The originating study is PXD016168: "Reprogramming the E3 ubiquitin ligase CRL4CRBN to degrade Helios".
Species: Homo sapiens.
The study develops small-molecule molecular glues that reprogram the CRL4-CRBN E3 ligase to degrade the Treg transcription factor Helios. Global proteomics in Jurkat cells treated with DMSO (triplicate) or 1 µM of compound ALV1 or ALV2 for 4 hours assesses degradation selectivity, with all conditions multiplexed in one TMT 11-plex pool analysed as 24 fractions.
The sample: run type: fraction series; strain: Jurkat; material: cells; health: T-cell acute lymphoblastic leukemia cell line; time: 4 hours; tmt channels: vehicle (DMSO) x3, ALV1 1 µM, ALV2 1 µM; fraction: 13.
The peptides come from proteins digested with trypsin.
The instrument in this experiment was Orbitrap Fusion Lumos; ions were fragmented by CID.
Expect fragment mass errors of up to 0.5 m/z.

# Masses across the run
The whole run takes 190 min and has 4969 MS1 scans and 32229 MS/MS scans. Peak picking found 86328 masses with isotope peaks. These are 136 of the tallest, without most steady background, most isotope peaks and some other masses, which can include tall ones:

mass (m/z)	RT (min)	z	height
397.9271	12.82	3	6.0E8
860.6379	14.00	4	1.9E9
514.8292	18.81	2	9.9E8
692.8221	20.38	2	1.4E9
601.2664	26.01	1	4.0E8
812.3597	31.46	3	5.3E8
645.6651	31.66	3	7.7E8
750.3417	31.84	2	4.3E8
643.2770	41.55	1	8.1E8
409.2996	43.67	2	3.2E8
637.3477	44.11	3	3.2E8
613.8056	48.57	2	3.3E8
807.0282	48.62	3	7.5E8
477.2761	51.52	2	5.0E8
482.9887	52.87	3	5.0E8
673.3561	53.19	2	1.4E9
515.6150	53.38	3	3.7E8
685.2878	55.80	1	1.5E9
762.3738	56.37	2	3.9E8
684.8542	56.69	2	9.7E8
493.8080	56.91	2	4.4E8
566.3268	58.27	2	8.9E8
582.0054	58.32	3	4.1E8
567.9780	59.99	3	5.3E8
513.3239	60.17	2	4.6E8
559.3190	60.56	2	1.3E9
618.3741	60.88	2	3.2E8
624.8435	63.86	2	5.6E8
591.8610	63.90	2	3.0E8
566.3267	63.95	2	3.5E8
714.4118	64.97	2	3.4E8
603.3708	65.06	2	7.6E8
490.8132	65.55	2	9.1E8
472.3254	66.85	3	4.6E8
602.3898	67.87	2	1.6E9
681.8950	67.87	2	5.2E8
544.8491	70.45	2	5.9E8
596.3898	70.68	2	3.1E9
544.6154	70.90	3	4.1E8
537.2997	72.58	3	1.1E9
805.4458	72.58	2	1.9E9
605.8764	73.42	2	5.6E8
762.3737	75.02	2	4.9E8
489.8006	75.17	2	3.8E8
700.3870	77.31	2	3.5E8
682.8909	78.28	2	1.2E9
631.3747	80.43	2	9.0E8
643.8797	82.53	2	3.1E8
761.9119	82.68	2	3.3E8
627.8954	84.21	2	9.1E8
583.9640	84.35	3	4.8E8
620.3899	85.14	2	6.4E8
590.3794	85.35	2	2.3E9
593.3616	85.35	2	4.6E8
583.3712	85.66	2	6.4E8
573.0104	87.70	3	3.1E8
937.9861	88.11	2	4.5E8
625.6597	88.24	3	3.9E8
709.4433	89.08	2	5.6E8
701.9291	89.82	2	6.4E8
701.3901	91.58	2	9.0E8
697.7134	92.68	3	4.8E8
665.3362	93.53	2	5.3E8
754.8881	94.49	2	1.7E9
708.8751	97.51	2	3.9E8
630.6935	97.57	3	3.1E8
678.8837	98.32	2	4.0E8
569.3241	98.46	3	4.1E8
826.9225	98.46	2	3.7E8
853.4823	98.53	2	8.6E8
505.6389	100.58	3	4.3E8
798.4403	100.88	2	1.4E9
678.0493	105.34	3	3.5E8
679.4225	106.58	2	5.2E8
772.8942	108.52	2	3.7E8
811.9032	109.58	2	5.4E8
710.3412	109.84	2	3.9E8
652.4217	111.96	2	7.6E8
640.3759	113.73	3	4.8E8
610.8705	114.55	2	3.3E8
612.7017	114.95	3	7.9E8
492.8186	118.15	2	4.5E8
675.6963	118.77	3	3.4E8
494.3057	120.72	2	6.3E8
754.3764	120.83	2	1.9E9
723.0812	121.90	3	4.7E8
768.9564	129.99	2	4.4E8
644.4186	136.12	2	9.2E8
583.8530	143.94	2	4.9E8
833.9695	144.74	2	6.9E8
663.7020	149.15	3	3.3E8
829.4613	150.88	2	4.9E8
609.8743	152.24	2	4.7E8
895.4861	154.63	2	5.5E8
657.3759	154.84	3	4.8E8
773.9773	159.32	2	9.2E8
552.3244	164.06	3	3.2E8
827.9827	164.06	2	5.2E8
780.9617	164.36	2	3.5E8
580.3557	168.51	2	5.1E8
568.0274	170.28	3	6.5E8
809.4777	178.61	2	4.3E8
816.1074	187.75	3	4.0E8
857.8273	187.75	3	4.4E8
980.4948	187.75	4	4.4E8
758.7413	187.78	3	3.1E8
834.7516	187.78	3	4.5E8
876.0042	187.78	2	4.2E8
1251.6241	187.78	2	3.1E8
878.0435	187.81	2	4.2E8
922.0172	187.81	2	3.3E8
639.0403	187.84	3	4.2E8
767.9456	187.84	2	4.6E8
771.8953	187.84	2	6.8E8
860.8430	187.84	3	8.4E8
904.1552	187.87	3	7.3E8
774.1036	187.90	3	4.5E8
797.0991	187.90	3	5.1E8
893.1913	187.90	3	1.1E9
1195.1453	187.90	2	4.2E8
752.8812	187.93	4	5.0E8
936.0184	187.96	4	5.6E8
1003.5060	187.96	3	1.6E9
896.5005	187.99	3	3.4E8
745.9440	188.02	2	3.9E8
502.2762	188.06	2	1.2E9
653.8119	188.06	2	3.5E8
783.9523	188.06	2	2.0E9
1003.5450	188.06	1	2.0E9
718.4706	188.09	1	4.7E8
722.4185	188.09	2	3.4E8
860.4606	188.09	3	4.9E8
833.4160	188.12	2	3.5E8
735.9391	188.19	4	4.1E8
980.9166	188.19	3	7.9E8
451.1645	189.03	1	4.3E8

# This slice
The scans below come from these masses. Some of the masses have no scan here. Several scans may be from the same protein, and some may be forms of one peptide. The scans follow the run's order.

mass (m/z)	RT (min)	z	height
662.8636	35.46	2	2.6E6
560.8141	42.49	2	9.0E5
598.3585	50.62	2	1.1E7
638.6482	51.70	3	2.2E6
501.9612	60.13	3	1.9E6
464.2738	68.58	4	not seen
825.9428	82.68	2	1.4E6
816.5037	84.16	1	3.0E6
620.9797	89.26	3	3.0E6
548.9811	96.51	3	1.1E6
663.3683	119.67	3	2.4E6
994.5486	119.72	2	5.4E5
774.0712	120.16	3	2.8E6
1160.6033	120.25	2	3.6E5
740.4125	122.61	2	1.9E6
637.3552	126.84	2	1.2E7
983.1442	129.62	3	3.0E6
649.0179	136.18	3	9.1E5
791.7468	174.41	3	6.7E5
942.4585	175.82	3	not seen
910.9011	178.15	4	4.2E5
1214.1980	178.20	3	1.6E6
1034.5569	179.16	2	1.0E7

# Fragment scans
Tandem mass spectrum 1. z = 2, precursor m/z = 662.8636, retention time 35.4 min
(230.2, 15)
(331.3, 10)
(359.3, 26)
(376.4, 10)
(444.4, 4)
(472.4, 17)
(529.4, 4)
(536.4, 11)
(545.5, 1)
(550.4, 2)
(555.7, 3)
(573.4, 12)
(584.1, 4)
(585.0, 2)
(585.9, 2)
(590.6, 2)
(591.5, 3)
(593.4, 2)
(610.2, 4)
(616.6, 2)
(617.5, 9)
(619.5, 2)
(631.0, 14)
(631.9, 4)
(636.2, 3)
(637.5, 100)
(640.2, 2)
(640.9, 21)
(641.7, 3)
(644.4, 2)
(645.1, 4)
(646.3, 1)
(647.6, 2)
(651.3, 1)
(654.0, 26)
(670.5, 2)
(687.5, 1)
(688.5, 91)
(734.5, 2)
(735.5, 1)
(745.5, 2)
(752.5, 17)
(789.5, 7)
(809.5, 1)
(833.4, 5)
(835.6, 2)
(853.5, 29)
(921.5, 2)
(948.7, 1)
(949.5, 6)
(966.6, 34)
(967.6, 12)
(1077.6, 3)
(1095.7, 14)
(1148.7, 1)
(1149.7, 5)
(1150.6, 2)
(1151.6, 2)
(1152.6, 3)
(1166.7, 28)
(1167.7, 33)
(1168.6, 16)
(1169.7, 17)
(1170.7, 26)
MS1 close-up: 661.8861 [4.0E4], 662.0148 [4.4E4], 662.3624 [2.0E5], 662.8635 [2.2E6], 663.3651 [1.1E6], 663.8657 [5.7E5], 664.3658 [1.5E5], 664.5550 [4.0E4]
Peptide: (tmt)-ELTDTC(cam)K(tmt)
Conf.: 99%
Fragment matches: [(331.3, "a1"), (359.3, "b1"), (376.4, "y1"), (444.4, "a2"), (472.4, "b2"), (536.4, "y2"), (545.5, "a3"), (573.4, "b3"), (637.5, "y3"), (654.0, "prec-H2O++"), (670.5, "b4-H2O"), (688.5, "b4"), (752.5, "y4"), (789.5, "b5"), (853.5, "y5"), (921.5, "a6"), (966.6, "y6"), (967.6, "y6 isotope")]

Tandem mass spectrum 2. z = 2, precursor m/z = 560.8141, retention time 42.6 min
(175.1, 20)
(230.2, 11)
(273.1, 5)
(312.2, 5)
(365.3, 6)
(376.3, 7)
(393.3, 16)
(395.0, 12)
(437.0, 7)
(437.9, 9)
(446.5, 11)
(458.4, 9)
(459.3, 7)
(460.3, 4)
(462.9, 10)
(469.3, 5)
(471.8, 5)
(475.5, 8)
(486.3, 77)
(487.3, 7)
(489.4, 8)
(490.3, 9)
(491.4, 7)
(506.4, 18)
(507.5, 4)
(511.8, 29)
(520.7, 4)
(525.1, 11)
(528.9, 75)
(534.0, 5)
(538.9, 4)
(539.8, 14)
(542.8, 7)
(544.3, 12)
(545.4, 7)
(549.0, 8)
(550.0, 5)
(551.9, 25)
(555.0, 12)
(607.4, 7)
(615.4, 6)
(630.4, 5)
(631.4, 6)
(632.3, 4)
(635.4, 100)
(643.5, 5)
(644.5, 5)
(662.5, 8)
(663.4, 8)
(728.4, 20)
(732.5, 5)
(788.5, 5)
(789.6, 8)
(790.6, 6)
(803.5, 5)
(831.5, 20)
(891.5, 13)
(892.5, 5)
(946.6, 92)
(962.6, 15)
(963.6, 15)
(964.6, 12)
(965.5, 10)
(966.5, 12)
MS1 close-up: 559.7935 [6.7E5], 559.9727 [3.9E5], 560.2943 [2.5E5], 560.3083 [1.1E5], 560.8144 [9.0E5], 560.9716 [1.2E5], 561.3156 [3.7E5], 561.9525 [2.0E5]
Peptide: (tmt)-YIEPVDR
Conf.: 99%
Fragment matches: [(175.1, "y1"), (273.1, "y2-NH3"), (365.3, "a1"), (393.3, "b1"), (469.3, "y4-NH3"), (486.3, "y4"), (487.3, "y4 isotope"), (489.4, "b2-NH3"), (506.4, "b2"), (507.5, "b2 isotope"), (551.9, "prec-H2O++"), (607.4, "a3"), (615.4, "y5"), (635.4, "b3"), (728.4, "y6"), (732.5, "b4"), (803.5, "a5"), (831.5, "b5"), (946.6, "b6")]

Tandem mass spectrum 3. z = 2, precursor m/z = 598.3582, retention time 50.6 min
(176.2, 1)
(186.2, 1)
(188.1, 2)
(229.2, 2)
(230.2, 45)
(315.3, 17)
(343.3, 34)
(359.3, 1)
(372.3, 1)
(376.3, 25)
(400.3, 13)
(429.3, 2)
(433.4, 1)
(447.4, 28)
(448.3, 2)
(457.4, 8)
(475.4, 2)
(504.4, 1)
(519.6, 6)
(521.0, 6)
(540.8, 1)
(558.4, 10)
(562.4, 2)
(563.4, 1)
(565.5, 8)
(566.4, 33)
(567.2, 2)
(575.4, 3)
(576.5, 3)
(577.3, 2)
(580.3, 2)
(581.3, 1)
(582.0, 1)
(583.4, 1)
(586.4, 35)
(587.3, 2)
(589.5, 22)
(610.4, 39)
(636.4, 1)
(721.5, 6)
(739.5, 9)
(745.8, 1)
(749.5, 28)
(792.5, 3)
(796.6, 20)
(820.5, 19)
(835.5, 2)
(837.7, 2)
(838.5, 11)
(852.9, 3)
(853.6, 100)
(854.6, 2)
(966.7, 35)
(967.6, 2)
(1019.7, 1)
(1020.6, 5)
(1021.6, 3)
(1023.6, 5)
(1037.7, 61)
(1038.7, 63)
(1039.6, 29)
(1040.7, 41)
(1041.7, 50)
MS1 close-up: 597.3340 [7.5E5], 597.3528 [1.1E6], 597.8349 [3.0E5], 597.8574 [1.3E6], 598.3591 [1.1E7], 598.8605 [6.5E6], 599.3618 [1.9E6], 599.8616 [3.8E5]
Peptide: (tmt)-LGGEYAK(tmt)
Conf.: 99%
Fragment matches: [(315.3, "a1"), (343.3, "b1"), (376.3, "y1"), (400.3, "b2"), (447.4, "y2"), (448.3, "y2 isotope"), (457.4, "b3"), (558.4, "a4"), (586.4, "b4"), (587.3, "b4 isotope"), (589.5, "prec-H2O++"), (610.4, "y3"), (739.5, "y4"), (749.5, "b5"), (792.5, "a6"), (796.6, "y5"), (820.5, "b6"), (853.6, "y6"), (854.6, "y6 isotope")]

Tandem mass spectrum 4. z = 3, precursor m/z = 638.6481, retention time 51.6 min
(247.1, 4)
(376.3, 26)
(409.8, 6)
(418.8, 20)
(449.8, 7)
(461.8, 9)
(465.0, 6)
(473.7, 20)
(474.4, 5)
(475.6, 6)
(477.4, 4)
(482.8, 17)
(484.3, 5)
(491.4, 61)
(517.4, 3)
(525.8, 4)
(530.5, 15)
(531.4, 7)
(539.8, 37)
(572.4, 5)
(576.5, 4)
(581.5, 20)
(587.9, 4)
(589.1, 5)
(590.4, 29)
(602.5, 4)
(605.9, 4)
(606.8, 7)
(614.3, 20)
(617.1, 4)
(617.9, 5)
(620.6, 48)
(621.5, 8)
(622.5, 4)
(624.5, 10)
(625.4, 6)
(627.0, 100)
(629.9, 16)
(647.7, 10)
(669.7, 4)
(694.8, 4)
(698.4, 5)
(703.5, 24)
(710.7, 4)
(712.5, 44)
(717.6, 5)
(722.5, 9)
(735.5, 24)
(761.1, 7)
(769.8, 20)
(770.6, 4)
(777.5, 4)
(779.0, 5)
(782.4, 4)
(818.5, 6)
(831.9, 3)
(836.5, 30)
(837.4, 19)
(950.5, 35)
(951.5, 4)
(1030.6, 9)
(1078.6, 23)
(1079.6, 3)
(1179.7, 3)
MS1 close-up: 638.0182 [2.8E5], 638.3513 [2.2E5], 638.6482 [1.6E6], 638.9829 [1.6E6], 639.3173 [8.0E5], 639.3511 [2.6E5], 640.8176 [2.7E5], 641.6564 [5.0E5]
Peptide: NDLHLEDIQTDEDK(tmt)
Conf.: 99%
Fragment matches: [(376.3, "y1"), (418.8, "y5++"), (474.4, "y2-NH3"), (482.8, "y6++"), (491.4, "y2"), (530.5, "y7-H2O++"), (581.5, "b10-H2O++"), (590.4, "b10++"), (602.5, "y3-H2O"), (620.6, "y3"), (621.5, "y3 isotope"), (647.7, "b11++"), (703.5, "b12-H2O++"), (712.5, "b12++"), (722.5, "b6"), (735.5, "y4"), (769.8, "b13++"), (818.5, "y5-H2O"), (836.5, "y5"), (950.5, "b8"), (951.5, "b8 isotope"), (1078.6, "b9"), (1079.6, "b9 isotope"), (1179.7, "b10")]

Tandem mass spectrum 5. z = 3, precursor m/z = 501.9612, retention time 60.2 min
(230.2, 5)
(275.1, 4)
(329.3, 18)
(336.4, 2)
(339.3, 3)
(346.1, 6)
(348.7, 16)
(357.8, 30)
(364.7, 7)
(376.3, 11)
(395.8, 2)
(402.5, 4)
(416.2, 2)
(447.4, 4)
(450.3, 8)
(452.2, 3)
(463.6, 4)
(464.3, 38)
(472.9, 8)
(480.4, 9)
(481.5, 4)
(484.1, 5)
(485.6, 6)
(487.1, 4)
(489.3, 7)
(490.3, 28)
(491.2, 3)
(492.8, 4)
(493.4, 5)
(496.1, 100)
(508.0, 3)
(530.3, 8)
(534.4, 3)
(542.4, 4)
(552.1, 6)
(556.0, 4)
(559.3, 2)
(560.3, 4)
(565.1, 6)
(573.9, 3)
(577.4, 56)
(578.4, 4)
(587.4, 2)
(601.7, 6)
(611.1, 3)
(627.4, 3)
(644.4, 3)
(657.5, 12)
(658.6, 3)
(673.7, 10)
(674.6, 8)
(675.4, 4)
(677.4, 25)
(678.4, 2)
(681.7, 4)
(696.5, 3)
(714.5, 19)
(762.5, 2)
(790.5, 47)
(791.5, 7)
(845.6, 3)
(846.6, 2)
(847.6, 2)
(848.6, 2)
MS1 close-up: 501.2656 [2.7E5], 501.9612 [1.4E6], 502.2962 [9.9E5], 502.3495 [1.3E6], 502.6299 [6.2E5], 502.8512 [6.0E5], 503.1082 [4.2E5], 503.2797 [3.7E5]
Peptide: (tmt)-SVNFLHSNK(tmt)
Conf.: 99%
Fragment matches: [(348.7, "y4-H2O++"), (357.8, "y4++"), (376.3, "y1"), (416.2, "b2"), (464.3, "b6++"), (490.3, "y2"), (491.2, "y2 isotope"), (496.1, "prec-H2O+++"), (530.3, "b3"), (559.3, "y3-H2O"), (560.3, "y3-NH3"), (577.4, "y3"), (578.4, "y3 isotope"), (677.4, "b4"), (678.4, "b4 isotope"), (714.5, "y4"), (790.5, "b5"), (791.5, "b5 isotope")]

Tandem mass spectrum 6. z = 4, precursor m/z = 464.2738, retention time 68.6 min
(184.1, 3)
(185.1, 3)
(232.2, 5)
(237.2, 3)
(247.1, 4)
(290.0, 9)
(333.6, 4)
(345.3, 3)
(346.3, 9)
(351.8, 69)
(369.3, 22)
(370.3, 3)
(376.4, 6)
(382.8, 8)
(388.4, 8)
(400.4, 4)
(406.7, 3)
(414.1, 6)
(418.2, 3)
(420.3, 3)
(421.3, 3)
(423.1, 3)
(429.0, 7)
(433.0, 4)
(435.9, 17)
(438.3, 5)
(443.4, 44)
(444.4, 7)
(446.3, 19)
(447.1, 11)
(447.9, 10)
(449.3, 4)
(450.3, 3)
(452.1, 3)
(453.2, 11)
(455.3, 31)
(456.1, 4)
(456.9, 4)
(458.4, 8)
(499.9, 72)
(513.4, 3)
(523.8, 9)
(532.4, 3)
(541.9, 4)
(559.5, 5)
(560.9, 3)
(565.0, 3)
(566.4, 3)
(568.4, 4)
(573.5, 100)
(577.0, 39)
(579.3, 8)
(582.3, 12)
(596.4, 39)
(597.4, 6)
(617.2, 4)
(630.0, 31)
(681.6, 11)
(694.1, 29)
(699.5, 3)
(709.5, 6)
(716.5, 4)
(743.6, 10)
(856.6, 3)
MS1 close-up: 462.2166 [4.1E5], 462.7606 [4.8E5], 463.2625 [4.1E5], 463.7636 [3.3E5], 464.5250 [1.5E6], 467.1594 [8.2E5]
Peptide: (tmt)-K(tmt)DPAQFLQVHGR
Conf.: 99%
Fragment matches: [(232.2, "y2"), (351.8, "b2++"), (369.3, "y3"), (370.3, "y3 isotope"), (429.0, "y7++"), (435.9, "b4++"), (499.9, "b5++"), (559.5, "a1"), (573.5, "b6++"), (577.0, "y10++"), (579.3, "y5-NH3"), (596.4, "y5"), (597.4, "y5 isotope"), (630.0, "b7++"), (694.1, "b8++"), (709.5, "y6"), (743.6, "b9++"), (856.6, "y7")]

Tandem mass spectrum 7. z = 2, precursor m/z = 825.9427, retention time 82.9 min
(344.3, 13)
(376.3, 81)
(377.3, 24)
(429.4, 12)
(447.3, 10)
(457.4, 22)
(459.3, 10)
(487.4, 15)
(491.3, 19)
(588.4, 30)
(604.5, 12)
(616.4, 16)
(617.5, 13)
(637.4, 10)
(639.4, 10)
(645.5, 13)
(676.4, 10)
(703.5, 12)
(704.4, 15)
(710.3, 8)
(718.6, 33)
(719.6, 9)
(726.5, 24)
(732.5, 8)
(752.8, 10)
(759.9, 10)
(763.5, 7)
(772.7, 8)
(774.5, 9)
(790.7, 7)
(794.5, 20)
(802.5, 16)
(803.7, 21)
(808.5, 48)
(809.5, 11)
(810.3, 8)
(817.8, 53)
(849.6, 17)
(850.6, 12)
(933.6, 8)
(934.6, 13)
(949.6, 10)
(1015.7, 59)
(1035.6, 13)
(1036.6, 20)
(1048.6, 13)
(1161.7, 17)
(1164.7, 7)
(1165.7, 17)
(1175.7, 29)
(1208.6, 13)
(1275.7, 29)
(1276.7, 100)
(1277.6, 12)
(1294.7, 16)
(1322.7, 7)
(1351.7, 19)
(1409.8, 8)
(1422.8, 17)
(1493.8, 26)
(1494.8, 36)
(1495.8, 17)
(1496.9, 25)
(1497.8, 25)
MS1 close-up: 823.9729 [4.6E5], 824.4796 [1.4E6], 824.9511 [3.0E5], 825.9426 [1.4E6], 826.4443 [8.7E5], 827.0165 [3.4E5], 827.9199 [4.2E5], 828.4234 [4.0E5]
Peptide: (tmt)-AGEESVMNLDK(tmt)
Conf.: 99%
Fragment matches: [(376.3, "y1"), (377.3, "y1 isotope"), (459.3, "a3"), (487.4, "b3"), (491.3, "y2"), (588.4, "a4"), (604.5, "y3"), (616.4, "b4"), (703.5, "b5"), (718.6, "y4"), (719.6, "y4 isotope"), (802.5, "b6"), (849.6, "y5"), (933.6, "b7"), (1035.6, "y7"), (1164.7, "y8"), (1275.7, "b10"), (1276.7, "y9-NH3"), (1277.6, "y9-NH3 isotope")]

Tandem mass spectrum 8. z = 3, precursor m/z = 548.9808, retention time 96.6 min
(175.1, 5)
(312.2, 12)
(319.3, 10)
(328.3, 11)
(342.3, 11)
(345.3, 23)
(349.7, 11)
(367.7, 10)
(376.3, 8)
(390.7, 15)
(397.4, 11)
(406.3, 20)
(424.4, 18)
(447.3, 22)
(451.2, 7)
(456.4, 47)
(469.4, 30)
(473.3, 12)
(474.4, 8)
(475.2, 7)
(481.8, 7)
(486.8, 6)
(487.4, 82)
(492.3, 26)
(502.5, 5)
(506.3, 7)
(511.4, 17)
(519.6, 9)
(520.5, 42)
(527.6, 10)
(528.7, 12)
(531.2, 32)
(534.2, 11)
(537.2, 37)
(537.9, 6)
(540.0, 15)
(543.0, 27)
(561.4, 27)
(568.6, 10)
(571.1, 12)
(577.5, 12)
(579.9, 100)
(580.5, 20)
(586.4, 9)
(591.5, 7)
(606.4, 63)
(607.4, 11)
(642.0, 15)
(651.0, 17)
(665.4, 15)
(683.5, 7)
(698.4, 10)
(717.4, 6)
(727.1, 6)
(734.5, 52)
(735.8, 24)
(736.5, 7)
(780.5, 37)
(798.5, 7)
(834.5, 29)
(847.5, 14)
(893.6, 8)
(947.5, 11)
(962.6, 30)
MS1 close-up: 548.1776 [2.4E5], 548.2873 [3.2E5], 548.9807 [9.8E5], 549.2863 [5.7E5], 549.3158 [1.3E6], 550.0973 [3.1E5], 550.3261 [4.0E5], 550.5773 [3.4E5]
Peptide: EK(tmt)PVDLQNFGLR
Conf.: 99%
Fragment matches: [(175.1, "y1"), (328.3, "y3-NH3"), (342.3, "b4++"), (345.3, "y3"), (367.7, "y6++"), (424.4, "y7++"), (447.3, "b6-H2O++"), (456.4, "b6++"), (469.4, "b2-H2O"), (481.8, "y8++"), (487.4, "b2"), (492.3, "y4"), (506.3, "y11+++"), (511.4, "b7-H2O++"), (520.5, "b7++"), (531.2, "y9++"), (543.0, "prec-H2O+++"), (568.6, "b8-H2O++"), (577.5, "b8++"), (579.9, "y10++"), (606.4, "y5"), (607.4, "y5 isotope"), (642.0, "b9-H2O++"), (651.0, "b9++"), (665.4, "b4-H2O"), (683.5, "b4"), (717.4, "y6-NH3"), (727.1, "b11-H2O++"), (734.5, "y6"), (780.5, "b5-H2O"), (798.5, "b5"), (847.5, "y7"), (893.6, "b6-H2O"), (962.6, "y8")]

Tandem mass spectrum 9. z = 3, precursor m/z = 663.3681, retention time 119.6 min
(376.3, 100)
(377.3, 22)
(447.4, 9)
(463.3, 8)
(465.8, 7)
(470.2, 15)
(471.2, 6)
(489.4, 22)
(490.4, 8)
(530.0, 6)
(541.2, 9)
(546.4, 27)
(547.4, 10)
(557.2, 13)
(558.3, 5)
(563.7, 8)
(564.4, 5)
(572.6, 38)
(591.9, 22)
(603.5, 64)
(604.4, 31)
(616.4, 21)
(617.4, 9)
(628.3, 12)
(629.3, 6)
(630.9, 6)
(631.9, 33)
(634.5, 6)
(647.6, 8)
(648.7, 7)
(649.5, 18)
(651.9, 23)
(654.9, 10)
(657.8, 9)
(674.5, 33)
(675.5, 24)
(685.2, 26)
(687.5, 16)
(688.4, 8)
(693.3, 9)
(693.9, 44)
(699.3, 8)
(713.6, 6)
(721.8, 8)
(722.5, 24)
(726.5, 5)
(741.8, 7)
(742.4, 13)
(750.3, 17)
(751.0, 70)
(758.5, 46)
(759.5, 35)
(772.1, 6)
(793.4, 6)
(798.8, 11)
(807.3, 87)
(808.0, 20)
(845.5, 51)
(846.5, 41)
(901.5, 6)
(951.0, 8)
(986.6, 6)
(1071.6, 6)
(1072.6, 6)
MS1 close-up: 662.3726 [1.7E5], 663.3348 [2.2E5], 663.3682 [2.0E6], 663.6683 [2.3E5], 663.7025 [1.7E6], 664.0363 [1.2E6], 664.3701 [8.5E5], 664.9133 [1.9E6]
Peptide: (tmt)-C(cam)LLAASPENEAGGLK(tmt)
Conf.: 99%
Fragment matches: [(376.3, "y1"), (377.3, "y1 isotope"), (489.4, "y2"), (490.4, "y2 isotope"), (546.4, "y3"), (547.4, "y3 isotope"), (572.6, "y9++"), (603.5, "y4"), (604.4, "y4 isotope"), (616.4, "b3"), (617.4, "b3 isotope"), (674.5, "y5"), (687.5, "b4"), (688.4, "b4 isotope"), (693.3, "b11++"), (721.8, "b12++"), (750.3, "b13++"), (758.5, "b5"), (807.3, "b14++"), (845.5, "b6"), (1071.6, "b8")]

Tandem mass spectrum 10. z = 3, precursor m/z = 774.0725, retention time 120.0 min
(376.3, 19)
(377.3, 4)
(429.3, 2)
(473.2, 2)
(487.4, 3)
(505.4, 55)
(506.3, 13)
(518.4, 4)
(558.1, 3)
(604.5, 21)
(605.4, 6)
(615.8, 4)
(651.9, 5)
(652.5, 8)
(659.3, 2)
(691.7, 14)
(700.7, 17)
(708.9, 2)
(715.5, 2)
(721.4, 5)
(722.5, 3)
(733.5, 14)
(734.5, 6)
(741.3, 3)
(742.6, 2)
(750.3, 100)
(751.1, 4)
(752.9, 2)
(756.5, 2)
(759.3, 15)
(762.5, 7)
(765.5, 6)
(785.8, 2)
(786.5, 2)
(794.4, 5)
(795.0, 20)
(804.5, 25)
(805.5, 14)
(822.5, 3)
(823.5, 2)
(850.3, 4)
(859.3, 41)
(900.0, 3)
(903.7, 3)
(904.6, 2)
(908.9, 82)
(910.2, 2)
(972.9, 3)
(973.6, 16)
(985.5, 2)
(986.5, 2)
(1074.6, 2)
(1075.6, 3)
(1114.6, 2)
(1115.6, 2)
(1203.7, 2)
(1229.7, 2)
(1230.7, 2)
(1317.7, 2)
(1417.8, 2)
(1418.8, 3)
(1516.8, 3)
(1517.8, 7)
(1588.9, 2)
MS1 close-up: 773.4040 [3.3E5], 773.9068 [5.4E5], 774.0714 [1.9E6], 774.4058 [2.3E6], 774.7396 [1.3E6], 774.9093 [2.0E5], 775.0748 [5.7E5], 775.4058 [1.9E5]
Peptide: (tmt)-ASIGYTYEDSTVAEVEK(tmt)
Conf.: 99%
Fragment matches: [(376.3, "y1"), (377.3, "y1 isotope"), (487.4, "y2-H2O"), (505.4, "y2"), (506.3, "y2 isotope"), (604.5, "y3"), (605.4, "y3 isotope"), (700.7, "b11-H2O++"), (721.4, "b5"), (722.5, "b5 isotope"), (733.5, "y4"), (734.5, "y4 isotope"), (750.3, "y11++"), (759.3, "b12++"), (786.5, "y5-H2O"), (794.4, "b13++"), (804.5, "y5"), (805.5, "y5 isotope"), (822.5, "b6"), (823.5, "b6 isotope"), (859.3, "b14++"), (903.7, "y6"), (904.6, "y6 isotope"), (908.9, "b15++"), (972.9, "b16++"), (985.5, "b7"), (986.5, "b7 isotope"), (1114.6, "b8"), (1115.6, "b8 isotope"), (1229.7, "b9"), (1417.8, "b11"), (1516.8, "b12")]

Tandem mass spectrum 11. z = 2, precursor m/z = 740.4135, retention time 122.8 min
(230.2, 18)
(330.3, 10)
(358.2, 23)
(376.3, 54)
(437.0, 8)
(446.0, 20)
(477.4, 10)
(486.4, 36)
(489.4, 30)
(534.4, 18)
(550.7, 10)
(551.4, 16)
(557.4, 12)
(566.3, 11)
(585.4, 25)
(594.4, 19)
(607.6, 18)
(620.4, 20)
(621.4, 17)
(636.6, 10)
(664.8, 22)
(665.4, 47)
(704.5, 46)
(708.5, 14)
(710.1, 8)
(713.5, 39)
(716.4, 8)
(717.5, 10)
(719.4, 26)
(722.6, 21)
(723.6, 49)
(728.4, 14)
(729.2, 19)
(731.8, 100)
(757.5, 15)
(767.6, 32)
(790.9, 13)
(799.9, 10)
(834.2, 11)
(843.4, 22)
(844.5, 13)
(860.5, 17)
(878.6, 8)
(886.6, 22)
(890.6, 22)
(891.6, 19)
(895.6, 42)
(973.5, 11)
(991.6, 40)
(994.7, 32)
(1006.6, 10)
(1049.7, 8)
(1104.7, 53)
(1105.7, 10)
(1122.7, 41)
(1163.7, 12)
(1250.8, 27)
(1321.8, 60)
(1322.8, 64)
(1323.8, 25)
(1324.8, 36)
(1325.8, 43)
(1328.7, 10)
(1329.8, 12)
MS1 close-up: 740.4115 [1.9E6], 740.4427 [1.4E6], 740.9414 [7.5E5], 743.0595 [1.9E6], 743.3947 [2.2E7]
Peptide: (tmt)-SNYYSFIK(tmt)
Conf.: 99%
Fragment matches: [(358.2, "y1-H2O"), (376.3, "y1"), (489.4, "y2"), (566.3, "a3"), (594.4, "b3"), (636.6, "y3"), (723.6, "y4"), (731.8, "prec-H2O++"), (757.5, "b4"), (886.6, "y5"), (973.5, "b6-H2O"), (991.6, "b6"), (1049.7, "y6"), (1104.7, "b7"), (1105.7, "b7 isotope"), (1163.7, "y7")]

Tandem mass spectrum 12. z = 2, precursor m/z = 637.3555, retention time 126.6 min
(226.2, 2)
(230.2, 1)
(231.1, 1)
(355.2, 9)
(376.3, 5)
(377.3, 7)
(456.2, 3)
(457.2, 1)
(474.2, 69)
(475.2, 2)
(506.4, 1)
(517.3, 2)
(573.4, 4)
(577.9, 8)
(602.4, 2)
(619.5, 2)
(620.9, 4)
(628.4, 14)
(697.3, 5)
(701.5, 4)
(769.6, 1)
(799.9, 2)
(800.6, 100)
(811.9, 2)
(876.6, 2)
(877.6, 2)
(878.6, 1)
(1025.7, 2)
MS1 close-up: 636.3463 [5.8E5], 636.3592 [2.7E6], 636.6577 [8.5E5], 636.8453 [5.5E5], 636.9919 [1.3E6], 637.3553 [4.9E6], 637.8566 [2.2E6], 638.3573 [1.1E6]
Peptide: (tmt)-LMQVVPQET
Conf.: 99%
Fragment matches: [(377.3, "y3"), (474.2, "y4"), (475.2, "y4 isotope"), (573.4, "y5"), (602.4, "b3"), (628.4, "prec-H2O++"), (701.5, "b4"), (800.6, "b5 or y7"), (1025.7, "b7")]

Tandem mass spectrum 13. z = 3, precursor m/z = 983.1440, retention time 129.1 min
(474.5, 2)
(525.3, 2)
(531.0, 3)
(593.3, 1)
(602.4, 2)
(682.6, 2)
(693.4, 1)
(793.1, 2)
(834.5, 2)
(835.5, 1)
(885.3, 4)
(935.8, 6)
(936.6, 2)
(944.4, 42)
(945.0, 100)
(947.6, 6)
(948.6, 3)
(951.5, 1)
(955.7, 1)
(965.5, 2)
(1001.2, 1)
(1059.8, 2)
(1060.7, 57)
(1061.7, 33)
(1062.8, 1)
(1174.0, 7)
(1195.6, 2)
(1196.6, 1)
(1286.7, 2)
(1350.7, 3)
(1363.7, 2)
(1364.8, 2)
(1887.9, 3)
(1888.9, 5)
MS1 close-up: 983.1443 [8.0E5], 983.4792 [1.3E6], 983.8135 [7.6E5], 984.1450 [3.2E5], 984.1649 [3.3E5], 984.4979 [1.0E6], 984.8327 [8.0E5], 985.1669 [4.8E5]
Peptide: (tmt)-SEFPSGLIPPSNEPATEHPEPQQET
Conf.: 90%
Fragment matches: [(531.0, "b8++"), (593.3, "b3"), (602.4, "y5"), (682.6, "y12++"), (834.5, "b6"), (835.5, "b6 isotope"), (944.4, "y17++"), (947.6, "b7"), (948.6, "b7 isotope"), (965.5, "y8"), (1060.7, "b8 or b18++"), (1174.0, "b20++"), (1195.6, "y10"), (1196.6, "y10 isotope"), (1363.7, "y12"), (1364.8, "y12 isotope"), (1887.9, "y17")]

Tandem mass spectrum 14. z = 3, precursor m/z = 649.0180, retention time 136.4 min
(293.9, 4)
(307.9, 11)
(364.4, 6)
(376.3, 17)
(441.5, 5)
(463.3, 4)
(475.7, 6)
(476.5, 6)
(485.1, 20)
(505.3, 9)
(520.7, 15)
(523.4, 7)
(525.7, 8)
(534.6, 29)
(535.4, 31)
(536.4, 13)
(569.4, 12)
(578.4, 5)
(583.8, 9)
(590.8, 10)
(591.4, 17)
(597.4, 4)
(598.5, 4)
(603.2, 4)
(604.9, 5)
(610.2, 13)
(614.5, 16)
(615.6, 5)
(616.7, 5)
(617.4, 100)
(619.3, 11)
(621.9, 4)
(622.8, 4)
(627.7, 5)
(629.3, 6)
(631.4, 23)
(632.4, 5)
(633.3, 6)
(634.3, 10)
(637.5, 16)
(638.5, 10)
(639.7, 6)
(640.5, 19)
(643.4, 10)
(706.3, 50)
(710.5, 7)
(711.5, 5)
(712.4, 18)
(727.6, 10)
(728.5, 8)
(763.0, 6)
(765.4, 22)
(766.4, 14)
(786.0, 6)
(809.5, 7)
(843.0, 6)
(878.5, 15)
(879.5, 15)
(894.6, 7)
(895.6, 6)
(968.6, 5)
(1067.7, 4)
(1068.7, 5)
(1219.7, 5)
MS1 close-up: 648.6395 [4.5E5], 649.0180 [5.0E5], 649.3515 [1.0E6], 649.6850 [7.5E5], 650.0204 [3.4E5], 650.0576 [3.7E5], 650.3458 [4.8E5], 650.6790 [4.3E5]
Peptide: (tmt)-RVEIPGSVLDDLC(cam)SR
Conf.: 99%
Fragment matches: [(307.9, "b3++"), (364.4, "b4++"), (441.5, "b6++"), (485.1, "b7++"), (525.7, "b8-H2O++"), (534.6, "b8++"), (535.4, "y4"), (536.4, "y4 isotope"), (597.4, "b3-NH3"), (610.2, "y11++"), (614.5, "b3"), (615.6, "b3 isotope"), (633.3, "y5-NH3"), (643.4, "prec-H2O+++"), (706.3, "b11++"), (710.5, "b4-NH3"), (727.6, "b4"), (765.4, "y6"), (766.4, "y6 isotope"), (878.5, "y7"), (968.6, "b7"), (1067.7, "b8")]

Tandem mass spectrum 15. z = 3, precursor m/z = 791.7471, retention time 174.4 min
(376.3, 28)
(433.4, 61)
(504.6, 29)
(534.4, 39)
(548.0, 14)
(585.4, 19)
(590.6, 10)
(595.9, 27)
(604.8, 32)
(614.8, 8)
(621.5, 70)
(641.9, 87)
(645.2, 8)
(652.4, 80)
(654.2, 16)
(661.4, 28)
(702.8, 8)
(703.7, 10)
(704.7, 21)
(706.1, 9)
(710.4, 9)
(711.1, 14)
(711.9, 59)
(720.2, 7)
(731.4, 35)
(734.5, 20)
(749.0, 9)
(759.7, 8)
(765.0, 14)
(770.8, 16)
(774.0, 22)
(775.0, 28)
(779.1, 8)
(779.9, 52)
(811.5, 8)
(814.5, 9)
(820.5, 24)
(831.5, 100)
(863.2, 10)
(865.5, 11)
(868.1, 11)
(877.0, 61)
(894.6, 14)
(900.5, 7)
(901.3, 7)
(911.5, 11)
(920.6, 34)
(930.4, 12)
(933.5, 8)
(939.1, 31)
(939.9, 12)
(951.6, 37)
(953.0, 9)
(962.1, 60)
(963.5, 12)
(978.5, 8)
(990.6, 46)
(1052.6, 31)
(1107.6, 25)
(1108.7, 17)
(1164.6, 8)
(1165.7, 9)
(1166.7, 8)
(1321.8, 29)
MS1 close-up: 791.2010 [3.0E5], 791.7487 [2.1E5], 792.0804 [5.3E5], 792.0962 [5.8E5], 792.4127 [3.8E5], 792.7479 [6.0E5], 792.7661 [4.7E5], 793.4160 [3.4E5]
Peptide: (tmt)-MVNSGM(ox)LETITGC(cam)ISTGK(tmt)
Conf.: 65%
Lower-ranked matches: (tmt)-M(ox)VNSGMLETITGC(cam)ISTGK(tmt) (35%)
Fragment matches, assuming the first: [(376.3, "y1"), (433.4, "y2"), (534.4, "y3"), (595.9, "b9-H2O++"), (604.8, "b9++"), (621.5, "y4"), (652.4, "b10-H2O++"), (661.4, "b4 or b10++"), (711.9, "b11++"), (731.4, "b12-H2O++"), (734.5, "y5"), (811.5, "b13-H2O++"), (820.5, "b13++"), (865.5, "b6"), (868.1, "b14-H2O++"), (877.0, "b14++"), (894.6, "y6"), (900.5, "y15++"), (911.5, "b15-H2O++"), (920.6, "b15++"), (951.6, "y7"), (962.1, "b16-H2O++"), (978.5, "b7"), (990.6, "b17-H2O++"), (1052.6, "y8"), (1107.6, "b8"), (1108.7, "b8 isotope"), (1165.7, "y9"), (1321.8, "b10")]

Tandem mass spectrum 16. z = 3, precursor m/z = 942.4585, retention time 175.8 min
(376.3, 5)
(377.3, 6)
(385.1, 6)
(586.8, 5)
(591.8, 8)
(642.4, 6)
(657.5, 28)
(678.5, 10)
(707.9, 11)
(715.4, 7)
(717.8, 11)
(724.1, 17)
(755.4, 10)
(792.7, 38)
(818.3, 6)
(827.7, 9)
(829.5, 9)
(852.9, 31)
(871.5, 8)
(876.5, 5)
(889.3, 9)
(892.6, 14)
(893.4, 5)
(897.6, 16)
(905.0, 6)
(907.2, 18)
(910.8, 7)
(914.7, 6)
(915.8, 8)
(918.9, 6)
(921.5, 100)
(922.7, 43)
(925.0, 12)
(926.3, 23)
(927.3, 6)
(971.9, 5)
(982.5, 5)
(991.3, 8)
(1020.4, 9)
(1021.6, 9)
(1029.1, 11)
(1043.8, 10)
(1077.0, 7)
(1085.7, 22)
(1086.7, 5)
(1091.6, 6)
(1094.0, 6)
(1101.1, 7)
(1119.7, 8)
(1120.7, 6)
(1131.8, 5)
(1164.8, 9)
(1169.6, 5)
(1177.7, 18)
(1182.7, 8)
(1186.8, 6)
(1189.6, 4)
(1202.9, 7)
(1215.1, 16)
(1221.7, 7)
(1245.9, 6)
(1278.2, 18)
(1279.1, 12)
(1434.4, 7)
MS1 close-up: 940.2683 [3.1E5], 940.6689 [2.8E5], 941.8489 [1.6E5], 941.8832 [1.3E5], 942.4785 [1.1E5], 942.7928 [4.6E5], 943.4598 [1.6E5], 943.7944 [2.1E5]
Peptide: (tmt)-FEEM(ox)FNENC(cam)FLVQHEQILPR
Conf.: 90%
Fragment matches: [(377.3, "b1"), (385.1, "y3"), (724.1, "b9++"), (755.4, "y6"), (827.7, "y13++"), (892.6, "y7"), (893.4, "y7 isotope"), (1020.4, "y8"), (1043.8, "b6"), (1091.6, "b15-H2O++"), (1119.7, "y9"), (1120.7, "y9 isotope"), (1164.8, "b16++")]

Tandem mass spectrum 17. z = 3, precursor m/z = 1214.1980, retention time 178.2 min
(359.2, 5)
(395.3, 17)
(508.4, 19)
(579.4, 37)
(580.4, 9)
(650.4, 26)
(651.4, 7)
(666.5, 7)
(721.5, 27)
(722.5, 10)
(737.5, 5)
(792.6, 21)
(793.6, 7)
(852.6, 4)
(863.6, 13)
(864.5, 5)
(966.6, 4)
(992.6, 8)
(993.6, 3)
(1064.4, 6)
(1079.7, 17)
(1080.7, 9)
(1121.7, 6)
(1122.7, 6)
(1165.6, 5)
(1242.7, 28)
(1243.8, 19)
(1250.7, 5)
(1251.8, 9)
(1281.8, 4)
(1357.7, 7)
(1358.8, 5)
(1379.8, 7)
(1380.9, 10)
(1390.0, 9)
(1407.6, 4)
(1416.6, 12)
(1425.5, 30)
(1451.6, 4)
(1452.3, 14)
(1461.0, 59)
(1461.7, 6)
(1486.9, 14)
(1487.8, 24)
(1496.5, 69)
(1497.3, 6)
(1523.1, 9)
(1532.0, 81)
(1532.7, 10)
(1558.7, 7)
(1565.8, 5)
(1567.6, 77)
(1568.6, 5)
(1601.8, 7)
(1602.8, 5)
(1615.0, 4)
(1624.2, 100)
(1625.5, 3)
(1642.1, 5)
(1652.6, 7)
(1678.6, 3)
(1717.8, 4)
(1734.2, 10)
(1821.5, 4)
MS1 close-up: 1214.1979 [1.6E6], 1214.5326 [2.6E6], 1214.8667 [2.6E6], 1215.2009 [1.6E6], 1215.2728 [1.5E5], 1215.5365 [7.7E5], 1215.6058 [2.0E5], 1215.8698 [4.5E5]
Peptide: (tmt)-EPPLADNLYDEDDDDEGEEEEEAAAAAIGYR
Conf.: 99%
Fragment matches: [(359.2, "b1"), (395.3, "y3"), (508.4, "y4"), (579.4, "y5"), (580.4, "y5 isotope"), (650.4, "y6"), (651.4, "y6 isotope"), (666.5, "b4"), (721.5, "y7"), (722.5, "y7 isotope"), (737.5, "b5"), (792.6, "y8"), (793.6, "y8 isotope"), (852.6, "b6"), (863.6, "y9"), (864.5, "y9 isotope"), (966.6, "b7"), (992.6, "y10"), (993.6, "y10 isotope"), (1079.7, "b8"), (1080.7, "b8 isotope"), (1121.7, "y11"), (1122.7, "b18-H2O++"), (1242.7, "b9"), (1243.8, "b9 isotope"), (1250.7, "y12"), (1251.8, "b20-H2O++"), (1281.8, "y23++"), (1357.7, "b10"), (1358.8, "b10 isotope"), (1379.8, "y13"), (1380.9, "b22-H2O++"), (1390.0, "b22++"), (1425.5, "b23++"), (1451.6, "b24-H2O++"), (1461.0, "b24++"), (1486.9, "b11"), (1496.5, "b25++"), (1532.0, "b26++"), (1565.8, "y15"), (1567.6, "b27++"), (1601.8, "b12"), (1602.8, "b12 isotope")]

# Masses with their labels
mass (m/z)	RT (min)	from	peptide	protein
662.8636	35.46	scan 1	(tmt)-ELTDTC(cam)K(tmt)	SMARCC1
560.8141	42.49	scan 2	(tmt)-YIEPVDR	EEF2K
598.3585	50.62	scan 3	(tmt)-LGGEYAK(tmt)	SIRT1
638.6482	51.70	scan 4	NDLHLEDIQTDEDK(tmt)	CEP97
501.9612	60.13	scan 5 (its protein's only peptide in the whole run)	(tmt)-SVNFLHSNK(tmt)	CLK1 (rests on one peptide)
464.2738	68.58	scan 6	(tmt)-K(tmt)DPAQFLQVHGR	CLASRP
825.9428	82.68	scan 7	(tmt)-AGEESVMNLDK(tmt)	SDHA
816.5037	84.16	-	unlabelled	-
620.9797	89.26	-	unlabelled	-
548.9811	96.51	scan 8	EK(tmt)PVDLQNFGLR	SMARCC1
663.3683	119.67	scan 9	(tmt)-C(cam)LLAASPENEAGGLK(tmt)	RBM28
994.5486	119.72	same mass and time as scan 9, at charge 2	(tmt)-C(cam)LLAASPENEAGGLK(tmt)	RBM28
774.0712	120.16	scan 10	(tmt)-ASIGYTYEDSTVAEVEK(tmt)	CLASRP
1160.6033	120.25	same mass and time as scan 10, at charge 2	(tmt)-ASIGYTYEDSTVAEVEK(tmt)	CLASRP
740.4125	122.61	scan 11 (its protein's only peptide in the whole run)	(tmt)-SNYYSFIK(tmt)	ASPM (rests on one peptide)
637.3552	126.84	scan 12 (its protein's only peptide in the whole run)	(tmt)-LMQVVPQET	SLC7A5 (rests on one peptide)
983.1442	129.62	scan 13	(tmt)-SEFPSGLIPPSNEPATEHPEPQQET	MIA2
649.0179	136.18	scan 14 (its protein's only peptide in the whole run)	(tmt)-RVEIPGSVLDDLC(cam)SR	DCP2 (rests on one peptide)
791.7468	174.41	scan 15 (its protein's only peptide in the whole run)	(tmt)-MVNSGM(ox)LETITGC(cam)ISTGK(tmt) (site uncertain)	RIOK3 (rests on one peptide)
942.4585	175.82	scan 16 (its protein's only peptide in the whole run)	(tmt)-FEEM(ox)FNENC(cam)FLVQHEQILPR	ZNF460 (rests on one peptide)
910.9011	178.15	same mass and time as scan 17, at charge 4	(tmt)-EPPLADNLYDEDDDDEGEEEEEAAAAAIGYR	SIRT1
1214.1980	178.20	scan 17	(tmt)-EPPLADNLYDEDDDDEGEEEEEAAAAAIGYR	SIRT1
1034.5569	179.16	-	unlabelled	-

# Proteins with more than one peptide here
- Scans 1 and 8: 2 peptides of SWI/SNF complex subunit SMARCC1 (SMARCC1, Q92922). These scans cover residues 591-602 and 840-846 of its 1105 residues.
- Scans 3 and 17: 2 peptides of NAD-dependent protein deacetylase sirtuin-1 (SIRT1, Q96EB6). These scans cover residues 113-143 and 493-499 of its 747 residues.
- Scans 6 and 10: 2 peptides of CLK4-associating serine/arginine rich protein (CLASRP, Q8N2M8). These scans cover residues 35-46 and 161-177 of its 674 residues.